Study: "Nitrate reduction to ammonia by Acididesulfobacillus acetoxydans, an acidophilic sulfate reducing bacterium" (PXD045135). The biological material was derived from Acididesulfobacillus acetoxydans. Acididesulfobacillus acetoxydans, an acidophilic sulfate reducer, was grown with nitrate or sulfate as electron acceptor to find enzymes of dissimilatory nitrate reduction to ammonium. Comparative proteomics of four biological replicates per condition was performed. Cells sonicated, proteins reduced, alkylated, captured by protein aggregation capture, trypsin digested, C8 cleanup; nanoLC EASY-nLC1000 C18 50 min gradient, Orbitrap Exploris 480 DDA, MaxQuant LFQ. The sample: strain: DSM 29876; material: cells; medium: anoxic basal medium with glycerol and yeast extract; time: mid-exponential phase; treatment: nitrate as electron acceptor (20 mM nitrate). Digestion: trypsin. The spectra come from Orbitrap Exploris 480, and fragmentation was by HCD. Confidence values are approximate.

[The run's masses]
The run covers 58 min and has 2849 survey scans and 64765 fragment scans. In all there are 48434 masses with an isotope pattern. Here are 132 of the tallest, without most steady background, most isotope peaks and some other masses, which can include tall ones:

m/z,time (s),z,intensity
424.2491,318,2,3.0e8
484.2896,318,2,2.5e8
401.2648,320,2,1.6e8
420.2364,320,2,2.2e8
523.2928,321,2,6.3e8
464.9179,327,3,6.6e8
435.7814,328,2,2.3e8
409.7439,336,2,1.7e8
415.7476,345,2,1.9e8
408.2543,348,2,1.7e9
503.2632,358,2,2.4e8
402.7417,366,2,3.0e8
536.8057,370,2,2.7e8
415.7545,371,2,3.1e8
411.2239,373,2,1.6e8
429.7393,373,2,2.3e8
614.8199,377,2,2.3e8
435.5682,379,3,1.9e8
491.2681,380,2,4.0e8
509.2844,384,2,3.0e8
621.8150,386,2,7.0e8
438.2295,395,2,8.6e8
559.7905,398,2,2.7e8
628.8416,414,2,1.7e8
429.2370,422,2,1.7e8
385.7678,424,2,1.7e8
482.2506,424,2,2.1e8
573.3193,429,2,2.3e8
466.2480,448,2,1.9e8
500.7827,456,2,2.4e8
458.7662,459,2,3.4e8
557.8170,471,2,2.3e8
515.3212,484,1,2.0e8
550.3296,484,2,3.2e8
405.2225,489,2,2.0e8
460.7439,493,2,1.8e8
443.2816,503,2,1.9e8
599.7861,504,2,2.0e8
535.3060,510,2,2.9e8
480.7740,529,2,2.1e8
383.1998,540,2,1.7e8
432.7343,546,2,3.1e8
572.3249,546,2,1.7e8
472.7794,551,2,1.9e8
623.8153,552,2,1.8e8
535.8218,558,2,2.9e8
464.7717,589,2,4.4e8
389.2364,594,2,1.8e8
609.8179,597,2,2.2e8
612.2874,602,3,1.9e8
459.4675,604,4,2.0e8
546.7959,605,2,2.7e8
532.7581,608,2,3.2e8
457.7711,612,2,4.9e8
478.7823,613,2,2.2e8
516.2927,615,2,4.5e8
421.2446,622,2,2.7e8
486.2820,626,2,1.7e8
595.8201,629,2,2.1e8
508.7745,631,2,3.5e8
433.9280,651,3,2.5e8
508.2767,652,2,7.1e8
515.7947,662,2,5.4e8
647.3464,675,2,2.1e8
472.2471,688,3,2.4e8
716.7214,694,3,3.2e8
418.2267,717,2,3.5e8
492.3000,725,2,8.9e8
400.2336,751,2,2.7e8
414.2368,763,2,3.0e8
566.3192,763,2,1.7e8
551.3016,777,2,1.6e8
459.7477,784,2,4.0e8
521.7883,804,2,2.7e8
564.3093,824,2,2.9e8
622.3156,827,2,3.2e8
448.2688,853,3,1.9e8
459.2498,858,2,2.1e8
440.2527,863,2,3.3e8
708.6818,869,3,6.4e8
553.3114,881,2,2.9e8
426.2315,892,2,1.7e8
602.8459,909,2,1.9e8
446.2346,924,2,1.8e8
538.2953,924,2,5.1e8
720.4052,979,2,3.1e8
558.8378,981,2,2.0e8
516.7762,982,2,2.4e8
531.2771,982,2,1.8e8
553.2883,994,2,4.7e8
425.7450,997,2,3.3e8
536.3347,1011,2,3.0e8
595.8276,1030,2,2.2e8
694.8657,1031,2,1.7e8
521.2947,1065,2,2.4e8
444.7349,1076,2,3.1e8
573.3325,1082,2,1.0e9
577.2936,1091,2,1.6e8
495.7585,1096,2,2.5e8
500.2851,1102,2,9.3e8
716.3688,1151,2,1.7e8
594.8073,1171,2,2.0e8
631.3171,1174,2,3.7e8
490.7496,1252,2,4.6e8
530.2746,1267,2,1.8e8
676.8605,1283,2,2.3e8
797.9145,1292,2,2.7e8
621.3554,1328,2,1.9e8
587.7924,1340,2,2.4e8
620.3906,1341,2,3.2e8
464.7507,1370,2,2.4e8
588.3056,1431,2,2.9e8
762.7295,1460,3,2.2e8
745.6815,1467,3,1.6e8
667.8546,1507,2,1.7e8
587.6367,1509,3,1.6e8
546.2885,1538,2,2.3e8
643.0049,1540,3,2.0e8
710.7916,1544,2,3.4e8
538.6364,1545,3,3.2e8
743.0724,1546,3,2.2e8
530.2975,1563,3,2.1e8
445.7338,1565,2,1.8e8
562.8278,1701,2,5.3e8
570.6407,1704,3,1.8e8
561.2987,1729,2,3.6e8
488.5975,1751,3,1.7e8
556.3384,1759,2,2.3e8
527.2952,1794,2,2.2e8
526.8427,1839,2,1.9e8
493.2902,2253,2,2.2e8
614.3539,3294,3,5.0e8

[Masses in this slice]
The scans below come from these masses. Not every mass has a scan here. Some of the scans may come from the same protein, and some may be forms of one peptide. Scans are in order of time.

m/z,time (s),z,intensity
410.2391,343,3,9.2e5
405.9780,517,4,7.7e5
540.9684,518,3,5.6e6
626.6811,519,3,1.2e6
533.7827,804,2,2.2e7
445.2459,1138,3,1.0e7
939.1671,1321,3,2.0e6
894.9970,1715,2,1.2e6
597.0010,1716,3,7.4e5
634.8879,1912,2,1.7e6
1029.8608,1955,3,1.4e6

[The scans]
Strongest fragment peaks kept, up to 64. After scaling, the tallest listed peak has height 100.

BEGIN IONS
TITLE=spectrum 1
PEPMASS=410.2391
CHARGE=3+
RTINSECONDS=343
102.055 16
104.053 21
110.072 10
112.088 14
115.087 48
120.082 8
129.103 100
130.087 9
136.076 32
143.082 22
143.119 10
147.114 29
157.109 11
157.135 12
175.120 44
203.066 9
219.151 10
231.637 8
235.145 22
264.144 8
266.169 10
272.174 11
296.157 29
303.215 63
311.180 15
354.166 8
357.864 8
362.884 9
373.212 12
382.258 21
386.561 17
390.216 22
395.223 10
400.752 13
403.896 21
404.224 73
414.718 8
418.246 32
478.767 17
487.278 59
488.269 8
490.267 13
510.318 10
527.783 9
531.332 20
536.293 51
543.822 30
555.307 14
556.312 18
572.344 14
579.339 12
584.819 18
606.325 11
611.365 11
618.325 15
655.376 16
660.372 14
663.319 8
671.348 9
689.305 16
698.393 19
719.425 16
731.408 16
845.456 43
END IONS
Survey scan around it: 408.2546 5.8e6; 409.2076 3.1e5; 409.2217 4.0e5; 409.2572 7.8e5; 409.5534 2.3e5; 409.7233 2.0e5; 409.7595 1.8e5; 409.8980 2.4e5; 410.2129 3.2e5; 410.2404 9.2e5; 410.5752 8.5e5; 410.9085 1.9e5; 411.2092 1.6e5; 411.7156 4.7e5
Leading candidate: AAIKNAEIDKR
Chance of being right: 99%
Lower-ranked matches: none close
Protein: Aspartyl/glutamyl-tRNA amidotransferase subunit B-related protein (DEACI_1271, A0A8S0Y0U8)
Marked peaks: 102.055 (Imm-E), 112.088 (Imm-R-NH3), 115.087 (a2), 143.082 (b2), 157.109 (y1-H2O), 175.120 (y1), 266.169 (y4++), 303.215 (y2), 362.884 (y9+++), 386.561 (y10+++), 414.718 (y7-NH3++), 418.246 (y3), 478.767 (y8-NH3++), 487.278 (y8++), 531.332 (y4), 543.822 (y9++), 579.339 (y10++), 660.372 (y5), 698.393 (b7), 731.408 (y6), 845.456 (y7)

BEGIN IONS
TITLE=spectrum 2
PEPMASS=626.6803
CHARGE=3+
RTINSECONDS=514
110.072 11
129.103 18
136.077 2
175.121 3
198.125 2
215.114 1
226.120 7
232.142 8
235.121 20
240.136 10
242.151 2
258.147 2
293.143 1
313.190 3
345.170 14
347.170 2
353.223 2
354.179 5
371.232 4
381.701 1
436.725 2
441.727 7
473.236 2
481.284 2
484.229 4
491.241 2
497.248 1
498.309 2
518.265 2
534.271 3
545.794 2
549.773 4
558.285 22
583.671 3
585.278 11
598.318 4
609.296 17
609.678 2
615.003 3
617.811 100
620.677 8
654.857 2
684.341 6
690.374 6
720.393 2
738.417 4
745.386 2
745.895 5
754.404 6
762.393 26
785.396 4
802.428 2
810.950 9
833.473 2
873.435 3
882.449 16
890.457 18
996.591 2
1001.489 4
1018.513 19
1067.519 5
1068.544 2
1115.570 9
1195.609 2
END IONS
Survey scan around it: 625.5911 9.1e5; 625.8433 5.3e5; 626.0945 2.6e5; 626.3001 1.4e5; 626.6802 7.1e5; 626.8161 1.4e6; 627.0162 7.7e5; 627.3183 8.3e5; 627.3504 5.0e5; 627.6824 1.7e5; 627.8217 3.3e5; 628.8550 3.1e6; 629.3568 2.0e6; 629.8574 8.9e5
Leading candidate: EKLQALKGQPTVTHDGR
Chance of being right: 99%
Lower-ranked matches: none close
Protein: Phosphoenolpyruvate-protein phosphotransferase (DEACI_3834, A0A8S0X198)
Marked peaks: 110.072 (Imm-H), 175.121 (y1), 215.114 (y2-NH3), 232.142 (y2), 240.136 (b2-H2O), 258.147 (b2), 293.143 (y5++), 313.190 (internal LQA), 347.170 (y3), 353.223 (b3-H2O), 371.232 (b3), 441.727 (y8++), 481.284 (b4-H2O), 484.229 (y4), 497.248 (y9-NH3++), 534.271 (y10++), 583.671 (y16+++), 585.278 (y5), 598.318 (y11++), 620.677 (precursor-H2O+++), 654.857 (y12++), 684.341 (y6), 690.374 (y13++), 745.895 (y14-NH3++), 754.404 (y14++), 785.396 (y7), 802.428 (y15-NH3++), 810.950 (y15++), 882.449 (y8), 996.591 (b9), 1067.519 (y10), 1195.609 (y11)
Another precursor seems to contribute: HPQQPFGSAAGR (2+, m/z 626.82): 235.121 (b2), 491.241 (b4), 762.393 (y8), 890.457 (y9), 1018.513 (y10), 1115.570 (y11)

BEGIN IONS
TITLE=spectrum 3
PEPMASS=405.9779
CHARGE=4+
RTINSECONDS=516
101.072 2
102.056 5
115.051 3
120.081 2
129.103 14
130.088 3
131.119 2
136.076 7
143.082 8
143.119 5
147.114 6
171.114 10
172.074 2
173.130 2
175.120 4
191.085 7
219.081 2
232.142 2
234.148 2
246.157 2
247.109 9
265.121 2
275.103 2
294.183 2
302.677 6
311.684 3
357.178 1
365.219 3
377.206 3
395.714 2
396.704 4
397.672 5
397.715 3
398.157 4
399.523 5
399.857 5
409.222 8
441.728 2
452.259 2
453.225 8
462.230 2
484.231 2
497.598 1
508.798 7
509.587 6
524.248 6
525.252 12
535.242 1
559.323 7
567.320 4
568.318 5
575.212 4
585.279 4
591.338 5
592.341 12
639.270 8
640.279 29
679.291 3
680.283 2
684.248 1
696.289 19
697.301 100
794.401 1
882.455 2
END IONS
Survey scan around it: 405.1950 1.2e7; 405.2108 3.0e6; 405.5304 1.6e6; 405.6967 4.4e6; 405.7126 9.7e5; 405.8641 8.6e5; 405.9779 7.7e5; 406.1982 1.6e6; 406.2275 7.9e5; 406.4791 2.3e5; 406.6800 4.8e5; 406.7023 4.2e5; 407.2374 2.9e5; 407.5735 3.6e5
Compared with scan 2, the neutral mass is about 257.14 Da lighter. Recurring here: scan 2's y1, y2, y4, y5, y8 and y8++.
Leading candidate: LQALKGQPTVTHDGR
Chance of being right: 90%
Lower-ranked matches: none close
Protein: Phosphoenolpyruvate-protein phosphotransferase (DEACI_3834, A0A8S0X198)
Marked peaks: 101.072 (Imm-Q), 175.120 (y1), 232.142 (y2), 441.728 (y8++), 484.231 (y4), 585.279 (y5), 882.455 (y8)

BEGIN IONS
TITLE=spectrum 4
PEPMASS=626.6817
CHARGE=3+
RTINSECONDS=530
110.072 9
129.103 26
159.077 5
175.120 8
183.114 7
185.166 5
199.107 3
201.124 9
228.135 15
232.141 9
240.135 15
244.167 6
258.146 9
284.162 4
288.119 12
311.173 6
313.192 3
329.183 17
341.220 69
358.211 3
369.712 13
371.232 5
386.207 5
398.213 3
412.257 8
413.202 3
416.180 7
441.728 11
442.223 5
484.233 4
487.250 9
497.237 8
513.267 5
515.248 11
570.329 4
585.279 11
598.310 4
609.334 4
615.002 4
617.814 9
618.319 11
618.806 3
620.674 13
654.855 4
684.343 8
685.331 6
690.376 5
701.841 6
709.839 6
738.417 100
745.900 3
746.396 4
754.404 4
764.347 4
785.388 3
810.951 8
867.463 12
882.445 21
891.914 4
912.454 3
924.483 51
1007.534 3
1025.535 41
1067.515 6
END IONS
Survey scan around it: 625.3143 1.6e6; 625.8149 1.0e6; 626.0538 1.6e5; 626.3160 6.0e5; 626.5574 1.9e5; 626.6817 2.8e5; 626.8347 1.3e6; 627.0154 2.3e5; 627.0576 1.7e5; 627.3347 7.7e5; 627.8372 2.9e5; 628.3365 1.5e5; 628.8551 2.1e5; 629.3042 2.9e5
Same precursor as scan 2 and at about the same time. Shared peaks include scan 2's y8, y8++, y10, y11++, y12++, y13++, y14++ and y15++.
Leading candidate: EKLQALKGQPTVTHDGR
Chance of being right: 99%
Lower-ranked matches: none close
Protein: Phosphoenolpyruvate-protein phosphotransferase (DEACI_3834, A0A8S0X198)
Marked peaks: 110.072 (Imm-H), 175.120 (y1), 232.141 (y2), 240.135 (b2-H2O), 258.146 (b2), 371.232 (b3), 441.728 (y8++), 484.233 (y4), 497.237 (y9-NH3++), 570.329 (b5), 585.279 (y5), 598.310 (y11++), 620.674 (precursor-H2O+++), 654.855 (y12++), 684.343 (y6), 690.376 (y13++), 745.900 (y14-NH3++), 746.396 (y14-NH3++ isotope), 754.404 (y14++), 785.388 (y7), 810.951 (y15++), 882.445 (y8), 1067.515 (y10)
Another precursor seems to contribute: AGVTGEPASAAPPK (2+, m/z 626.83): 228.135 (b3), 244.167 (y2), 329.183 (b4), 341.220 (y3), 386.207 (b5), 412.257 (y4), 515.248 (b6), 738.417 (y8), 867.463 (y9), 924.483 (y10), 1025.535 (y11)

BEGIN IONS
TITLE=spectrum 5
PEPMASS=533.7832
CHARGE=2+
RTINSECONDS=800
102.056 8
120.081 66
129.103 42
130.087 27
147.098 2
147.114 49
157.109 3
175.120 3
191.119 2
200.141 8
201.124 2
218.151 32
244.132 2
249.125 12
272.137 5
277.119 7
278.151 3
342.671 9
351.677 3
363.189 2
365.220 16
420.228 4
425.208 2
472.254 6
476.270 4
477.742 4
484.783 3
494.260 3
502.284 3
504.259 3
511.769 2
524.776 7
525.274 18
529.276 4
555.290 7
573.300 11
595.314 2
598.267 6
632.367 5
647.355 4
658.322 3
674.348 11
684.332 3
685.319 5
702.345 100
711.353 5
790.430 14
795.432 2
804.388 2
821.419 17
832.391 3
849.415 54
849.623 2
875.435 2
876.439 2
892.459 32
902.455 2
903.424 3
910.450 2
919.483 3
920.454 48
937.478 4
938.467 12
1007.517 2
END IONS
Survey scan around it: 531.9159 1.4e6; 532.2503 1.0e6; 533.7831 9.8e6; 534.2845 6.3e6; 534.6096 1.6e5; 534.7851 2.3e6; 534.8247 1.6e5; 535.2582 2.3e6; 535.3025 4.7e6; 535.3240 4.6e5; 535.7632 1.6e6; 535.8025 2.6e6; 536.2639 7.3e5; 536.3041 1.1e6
Leading candidate: RDSLTEFAK
Chance of being right: 99%
Lower-ranked matches: none close
Protein: Aspartyl/glutamyl-tRNA amidotransferase subunit B-related protein (DEACI_1271, A0A8S0Y0U8)
Marked peaks: 102.056 (Imm-E), 120.081 (Imm-F), 129.103 (y1-H2O), 130.087 (y1-NH3), 147.114 (y1), 200.141 (y2-H2O), 201.124 (y2-NH3), 218.151 (y2), 249.125 (internal EF-CO), 272.137 (b2), 277.119 (internal EF), 278.151 (b5-H2O++), 342.671 (b6-H2O++), 351.677 (b6++), 365.220 (y3), 425.208 (b7++), 472.254 (b4), 494.260 (y4), 524.776 (precursor-H2O++), 525.274 (precursor-NH3++), 555.290 (b5-H2O), 573.300 (b5), 595.314 (y5), 674.348 (a6), 684.332 (b6-H2O), 685.319 (b6-NH3), 702.345 (b6), 795.432 (y7), 821.419 (a7), 832.391 (b7-NH3), 849.415 (b7), 892.459 (a8), 903.424 (b8-NH3), 910.450 (y8), 920.454 (b8)

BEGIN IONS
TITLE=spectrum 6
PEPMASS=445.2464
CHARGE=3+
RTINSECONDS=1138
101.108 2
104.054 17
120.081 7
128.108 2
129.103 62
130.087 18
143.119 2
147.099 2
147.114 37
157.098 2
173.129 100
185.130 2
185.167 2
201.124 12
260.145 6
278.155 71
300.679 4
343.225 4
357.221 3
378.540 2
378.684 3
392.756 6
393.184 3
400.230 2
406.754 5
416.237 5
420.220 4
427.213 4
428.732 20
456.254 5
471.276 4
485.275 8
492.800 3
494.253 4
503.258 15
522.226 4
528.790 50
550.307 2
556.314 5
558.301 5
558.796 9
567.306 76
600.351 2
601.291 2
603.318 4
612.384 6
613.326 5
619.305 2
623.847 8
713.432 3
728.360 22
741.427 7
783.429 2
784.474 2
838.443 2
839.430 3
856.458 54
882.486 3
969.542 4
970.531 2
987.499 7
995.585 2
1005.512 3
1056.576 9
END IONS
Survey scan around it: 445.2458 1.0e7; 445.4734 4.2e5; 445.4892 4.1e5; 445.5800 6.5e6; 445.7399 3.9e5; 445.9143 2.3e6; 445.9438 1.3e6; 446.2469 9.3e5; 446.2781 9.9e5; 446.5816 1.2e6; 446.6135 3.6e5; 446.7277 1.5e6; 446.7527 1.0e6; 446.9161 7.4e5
Leading candidate: SLKDRLVEDMK
Chance of being right: 99%
Lower-ranked matches: none close
Protein: Aspartyl/glutamyl-tRNA amidotransferase subunit B-related protein (DEACI_1271, A0A8S0Y0U8)
Marked peaks: 101.108 (Imm-K), 104.054 (Imm-M), 129.103 (y1-H2O), 130.087 (y1-NH3), 147.114 (y1), 173.129 (a2), 201.124 (b2), 260.145 (y2-H2O), 278.155 (y2), 300.679 (b5++), 357.221 (b6++), 378.540 (y9+++), 393.184 (y3), 400.230 (internal KDR), 406.754 (b7++), 416.237 (y10+++), 471.276 (b8++), 494.253 (y8-H2O++), 503.258 (y8++), 522.226 (y4), 528.790 (b9++), 558.301 (y9-H2O++), 558.796 (y9-NH3++), 567.306 (y9++), 600.351 (b5), 623.847 (y10++), 713.432 (b6), 987.499 (y8-H2O), 1005.512 (y8), 1056.576 (b9)

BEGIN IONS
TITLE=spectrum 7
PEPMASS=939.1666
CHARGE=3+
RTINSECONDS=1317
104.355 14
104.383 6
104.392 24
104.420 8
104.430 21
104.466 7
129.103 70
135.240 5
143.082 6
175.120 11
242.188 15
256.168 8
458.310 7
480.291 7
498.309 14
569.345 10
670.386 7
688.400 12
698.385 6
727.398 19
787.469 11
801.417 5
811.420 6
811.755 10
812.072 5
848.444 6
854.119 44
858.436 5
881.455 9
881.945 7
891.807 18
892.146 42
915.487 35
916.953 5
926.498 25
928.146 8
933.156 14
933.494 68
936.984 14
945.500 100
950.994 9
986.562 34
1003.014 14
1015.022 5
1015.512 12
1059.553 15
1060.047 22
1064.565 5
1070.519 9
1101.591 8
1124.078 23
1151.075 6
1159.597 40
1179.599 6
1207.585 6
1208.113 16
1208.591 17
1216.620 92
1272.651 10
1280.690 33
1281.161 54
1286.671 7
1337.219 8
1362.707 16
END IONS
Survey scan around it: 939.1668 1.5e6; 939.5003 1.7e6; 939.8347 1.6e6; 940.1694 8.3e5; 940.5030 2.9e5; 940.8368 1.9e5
Compared with scan 1, the neutral mass is about 1586.78 Da heavier. Shared peaks include that scan's b2, b7 and y1. Shifted by that mass, divided by the ion's charge: that scan's y4++ to 1059.553 (y18++ here), y8++ to 1280.690 (y22++ here), y9++ to 1337.219 (y23++ here), y9+++ to 891.807 (y23+++ here), y10+++ to 915.487 (y24+++ here).
Leading candidate: AAIKNAEIDKRQDFNDAQVTEVLAR
Chance of being right: 99%
Lower-ranked matches: none close
Protein: Aspartyl/glutamyl-tRNA amidotransferase subunit B-related protein (DEACI_1271, A0A8S0Y0U8)
Marked peaks: 143.082 (b2), 175.120 (y1), 242.188 (internal IK), 256.168 (b3), 458.310 (y4), 480.291 (b5-H2O), 498.309 (b5), 569.345 (b6), 670.386 (y6-H2O), 688.400 (y6), 698.385 (b7), 727.398 (b13++), 787.469 (y7), 854.119 (y22+++), 881.455 (y15++), 891.807 (y23+++), 892.146 (y23+++ isotope), 915.487 (y24+++), 926.498 (b9), 933.156 (precursor-H2O+++), 933.494 (precursor-NH3+++), 936.984 (y16-NH3++), 945.500 (y16++), 950.994 (b17++), 986.562 (y9), 1003.014 (y17++), 1015.022 (b18++), 1059.553 (y18++), 1060.047 (y18++ isotope), 1064.565 (b19++), 1101.591 (y10), 1124.078 (y19++), 1151.075 (y20-NH3++), 1159.597 (y20++), 1179.599 (b21++), 1208.113 (y21-NH3++), 1216.620 (y21++), 1280.690 (y22++), 1337.219 (y23++), 1362.707 (y12)

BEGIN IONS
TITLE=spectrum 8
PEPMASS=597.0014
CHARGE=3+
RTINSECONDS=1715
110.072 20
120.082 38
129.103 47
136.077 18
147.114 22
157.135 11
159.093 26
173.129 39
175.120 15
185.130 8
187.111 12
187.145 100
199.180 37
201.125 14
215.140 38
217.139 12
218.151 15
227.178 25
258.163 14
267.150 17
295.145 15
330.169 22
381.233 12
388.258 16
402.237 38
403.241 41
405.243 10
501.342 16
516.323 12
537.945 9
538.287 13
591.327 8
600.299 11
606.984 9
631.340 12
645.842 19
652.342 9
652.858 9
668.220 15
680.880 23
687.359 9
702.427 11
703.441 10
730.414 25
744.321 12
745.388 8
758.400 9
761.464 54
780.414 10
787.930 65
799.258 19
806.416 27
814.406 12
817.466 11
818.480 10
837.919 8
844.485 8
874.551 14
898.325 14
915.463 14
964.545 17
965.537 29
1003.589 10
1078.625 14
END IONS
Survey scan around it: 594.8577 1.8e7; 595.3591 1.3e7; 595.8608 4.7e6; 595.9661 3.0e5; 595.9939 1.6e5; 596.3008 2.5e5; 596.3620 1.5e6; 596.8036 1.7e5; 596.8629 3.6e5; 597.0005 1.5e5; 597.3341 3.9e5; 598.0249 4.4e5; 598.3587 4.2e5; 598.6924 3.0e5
Leading candidate: TLDVGGDKELPYLGLAK
Chance of being right: 99%
Lower-ranked matches: none close
Protein: Phosphoenolpyruvate-protein phosphotransferase (DEACI_3834, A0A8S0X198)
Marked peaks: 129.103 (y1-H2O), 136.077 (Imm-Y), 147.114 (y1), 187.145 (a2), 201.125 (y2-NH3), 215.140 (b2), 218.151 (y2), 330.169 (b3), 381.233 (y7++), 388.258 (y4), 501.342 (y5), 591.327 (precursor-NH3+++), 680.880 (y13++), 730.414 (y14++), 761.464 (y7), 787.930 (y15++), 874.551 (y8), 1003.589 (y9)

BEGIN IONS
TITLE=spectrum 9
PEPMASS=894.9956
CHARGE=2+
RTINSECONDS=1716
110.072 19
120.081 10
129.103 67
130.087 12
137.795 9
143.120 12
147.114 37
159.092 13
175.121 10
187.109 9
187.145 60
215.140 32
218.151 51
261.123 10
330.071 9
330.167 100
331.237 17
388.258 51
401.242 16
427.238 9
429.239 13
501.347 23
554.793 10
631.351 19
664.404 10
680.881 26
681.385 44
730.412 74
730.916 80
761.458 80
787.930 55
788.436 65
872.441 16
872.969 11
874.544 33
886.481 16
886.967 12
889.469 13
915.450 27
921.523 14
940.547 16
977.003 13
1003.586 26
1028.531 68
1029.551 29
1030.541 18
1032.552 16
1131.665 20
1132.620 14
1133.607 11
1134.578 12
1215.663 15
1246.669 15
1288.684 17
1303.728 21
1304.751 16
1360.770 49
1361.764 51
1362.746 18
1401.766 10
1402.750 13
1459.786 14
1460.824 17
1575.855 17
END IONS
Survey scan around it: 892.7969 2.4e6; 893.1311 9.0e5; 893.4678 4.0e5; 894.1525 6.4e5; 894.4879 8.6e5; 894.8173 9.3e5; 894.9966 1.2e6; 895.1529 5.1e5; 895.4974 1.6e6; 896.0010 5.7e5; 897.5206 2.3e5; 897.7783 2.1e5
Same neutral mass as scan 8, in a different charge state and at about the same time. Shared peaks include scan 8's y4, y5, y7, y8, y9, y13++, y14++ and y15++.
Leading candidate: TLDVGGDKELPYLGLAK
Chance of being right: 99%
Lower-ranked matches: none close
Protein: Phosphoenolpyruvate-protein phosphotransferase (DEACI_3834, A0A8S0X198)
Marked peaks: 129.103 (y1-H2O), 130.087 (y1-NH3), 147.114 (y1), 187.145 (a2), 215.140 (b2), 218.151 (y2), 261.123 (internal PY), 330.167 (b3), 331.237 (y3), 388.258 (y4), 401.242 (a4), 429.239 (b4), 501.347 (y5), 664.404 (y6), 680.881 (y13++), 730.412 (y14++), 730.916 (y14++ isotope), 761.458 (y7), 787.930 (y15++), 788.436 (y15++ isotope), 874.544 (y8), 886.481 (precursor-NH3++), 915.450 (b9), 1003.586 (y9), 1028.531 (b10), 1303.728 (y12), 1360.770 (y13), 1361.764 (y13 isotope)

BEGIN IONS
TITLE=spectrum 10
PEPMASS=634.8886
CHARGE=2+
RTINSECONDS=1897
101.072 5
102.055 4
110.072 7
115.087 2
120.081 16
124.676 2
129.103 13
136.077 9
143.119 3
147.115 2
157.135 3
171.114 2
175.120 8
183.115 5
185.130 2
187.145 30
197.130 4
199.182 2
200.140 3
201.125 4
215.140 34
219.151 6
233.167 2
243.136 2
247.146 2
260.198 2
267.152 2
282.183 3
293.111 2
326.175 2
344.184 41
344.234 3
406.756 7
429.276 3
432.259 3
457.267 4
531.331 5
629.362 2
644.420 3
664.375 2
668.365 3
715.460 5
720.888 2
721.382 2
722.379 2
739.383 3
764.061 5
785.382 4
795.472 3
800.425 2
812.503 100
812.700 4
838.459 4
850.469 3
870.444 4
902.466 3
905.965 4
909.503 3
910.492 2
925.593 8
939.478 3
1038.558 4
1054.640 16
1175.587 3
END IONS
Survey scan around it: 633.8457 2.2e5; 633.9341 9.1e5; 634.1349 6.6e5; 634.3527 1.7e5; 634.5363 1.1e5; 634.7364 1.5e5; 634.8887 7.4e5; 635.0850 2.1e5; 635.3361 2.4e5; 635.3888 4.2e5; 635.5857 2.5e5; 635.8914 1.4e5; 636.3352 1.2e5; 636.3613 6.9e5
Leading candidate: TLEIPAIVGTVR
Chance of being right: 99%
Lower-ranked matches: none close
Protein: Phosphoenolpyruvate-protein phosphotransferase (DEACI_3834, A0A8S0X198)
Marked peaks: 102.055 (Imm-E), 157.135 (internal AI-CO), 175.120 (y1), 183.115 (internal TV-H2O), 185.130 (internal AI), 187.145 (a2), 197.130 (b2-H2O), 201.125 (internal TV), 215.140 (b2), 243.136 (internal LE), 282.183 (internal IPA), 326.175 (b3-H2O), 344.184 (b3), 406.756 (y8++), 429.276 (a4), 432.259 (y4), 457.267 (b4), 531.331 (y5), 644.420 (y6), 715.460 (y7), 795.472 (y8-NH3), 812.503 (y8), 925.593 (y9), 1054.640 (y10)

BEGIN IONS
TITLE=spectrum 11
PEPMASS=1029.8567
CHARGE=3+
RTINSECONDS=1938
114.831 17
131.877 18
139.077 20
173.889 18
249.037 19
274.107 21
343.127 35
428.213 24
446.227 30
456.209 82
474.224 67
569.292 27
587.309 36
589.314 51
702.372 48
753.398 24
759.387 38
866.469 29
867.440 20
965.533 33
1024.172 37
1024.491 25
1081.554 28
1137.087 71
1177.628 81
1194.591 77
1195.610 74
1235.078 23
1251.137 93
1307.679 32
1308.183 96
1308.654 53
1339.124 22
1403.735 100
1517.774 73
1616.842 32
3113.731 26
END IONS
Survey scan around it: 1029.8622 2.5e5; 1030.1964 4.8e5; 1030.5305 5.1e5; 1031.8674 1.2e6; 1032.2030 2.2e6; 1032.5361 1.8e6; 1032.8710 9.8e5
Leading candidate: TGDSLILDGNSGEVIVNPEPDVLGTYREK
Chance of being right: 90%
Lower-ranked matches: none close
Protein: Phosphoenolpyruvate-protein phosphotransferase (DEACI_3834, A0A8S0X198)
Marked peaks: 274.107 (b3), 343.127 (b4-H2O), 446.227 (a5), 456.209 (b5-H2O), 474.224 (b5), 569.292 (b6-H2O), 587.309 (b6), 589.314 (y10++), 702.372 (y12++), 753.398 (y6), 759.387 (y13++), 866.469 (y7), 965.533 (y8), 1024.172 (precursor-NH3+++), 1137.087 (y21++), 1177.628 (y10), 1194.591 (y22++), 1251.137 (y23++), 1307.679 (y24++), 1308.183 (y24++ isotope), 1403.735 (y12), 1517.774 (y13), 1616.842 (y14)

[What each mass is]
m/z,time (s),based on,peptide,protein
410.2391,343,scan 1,AAIKNAEIDKR,Aspartyl/glutamyl-tRNA amidotransferase subunit B-related protein (A0A8S0Y0U8)
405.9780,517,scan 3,LQALKGQPTVTHDGR,Phosphoenolpyruvate-protein phosphotransferase (A0A8S0X198)
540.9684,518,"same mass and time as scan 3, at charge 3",LQALKGQPTVTHDGR,Phosphoenolpyruvate-protein phosphotransferase (A0A8S0X198)
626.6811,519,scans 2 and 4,EKLQALKGQPTVTHDGR,Phosphoenolpyruvate-protein phosphotransferase (A0A8S0X198)
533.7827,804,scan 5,RDSLTEFAK,Aspartyl/glutamyl-tRNA amidotransferase subunit B-related protein (A0A8S0Y0U8)
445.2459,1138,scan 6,SLKDRLVEDMK,Aspartyl/glutamyl-tRNA amidotransferase subunit B-related protein (A0A8S0Y0U8)
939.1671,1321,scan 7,AAIKNAEIDKRQDFNDAQVTEVLAR,Aspartyl/glutamyl-tRNA amidotransferase subunit B-related protein (A0A8S0Y0U8)
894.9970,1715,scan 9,TLDVGGDKELPYLGLAK,Phosphoenolpyruvate-protein phosphotransferase (A0A8S0X198)
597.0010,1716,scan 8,TLDVGGDKELPYLGLAK,Phosphoenolpyruvate-protein phosphotransferase (A0A8S0X198)
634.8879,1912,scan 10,TLEIPAIVGTVR,Phosphoenolpyruvate-protein phosphotransferase (A0A8S0X198)
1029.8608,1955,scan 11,TGDSLILDGNSGEVIVNPEPDVLGTYREK,Phosphoenolpyruvate-protein phosphotransferase (A0A8S0X198)

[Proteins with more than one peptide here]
- Scans 1, 5, 6 and 7: 4 peptides of Aspartyl/glutamyl-tRNA amidotransferase subunit B-related protein (DEACI_1271, A0A8S0Y0U8). These scans cover residues 2-12, 33-57 and 63-71 of its 150 residues.
- Scans 2, 3, 4, 8, 9, 10 and 11: 5 peptides of Phosphoenolpyruvate-protein phosphotransferase (DEACI_3834, A0A8S0X198). These scans cover residues 191-202, 209-237, 246-262 and 328-344 of its 563 residues.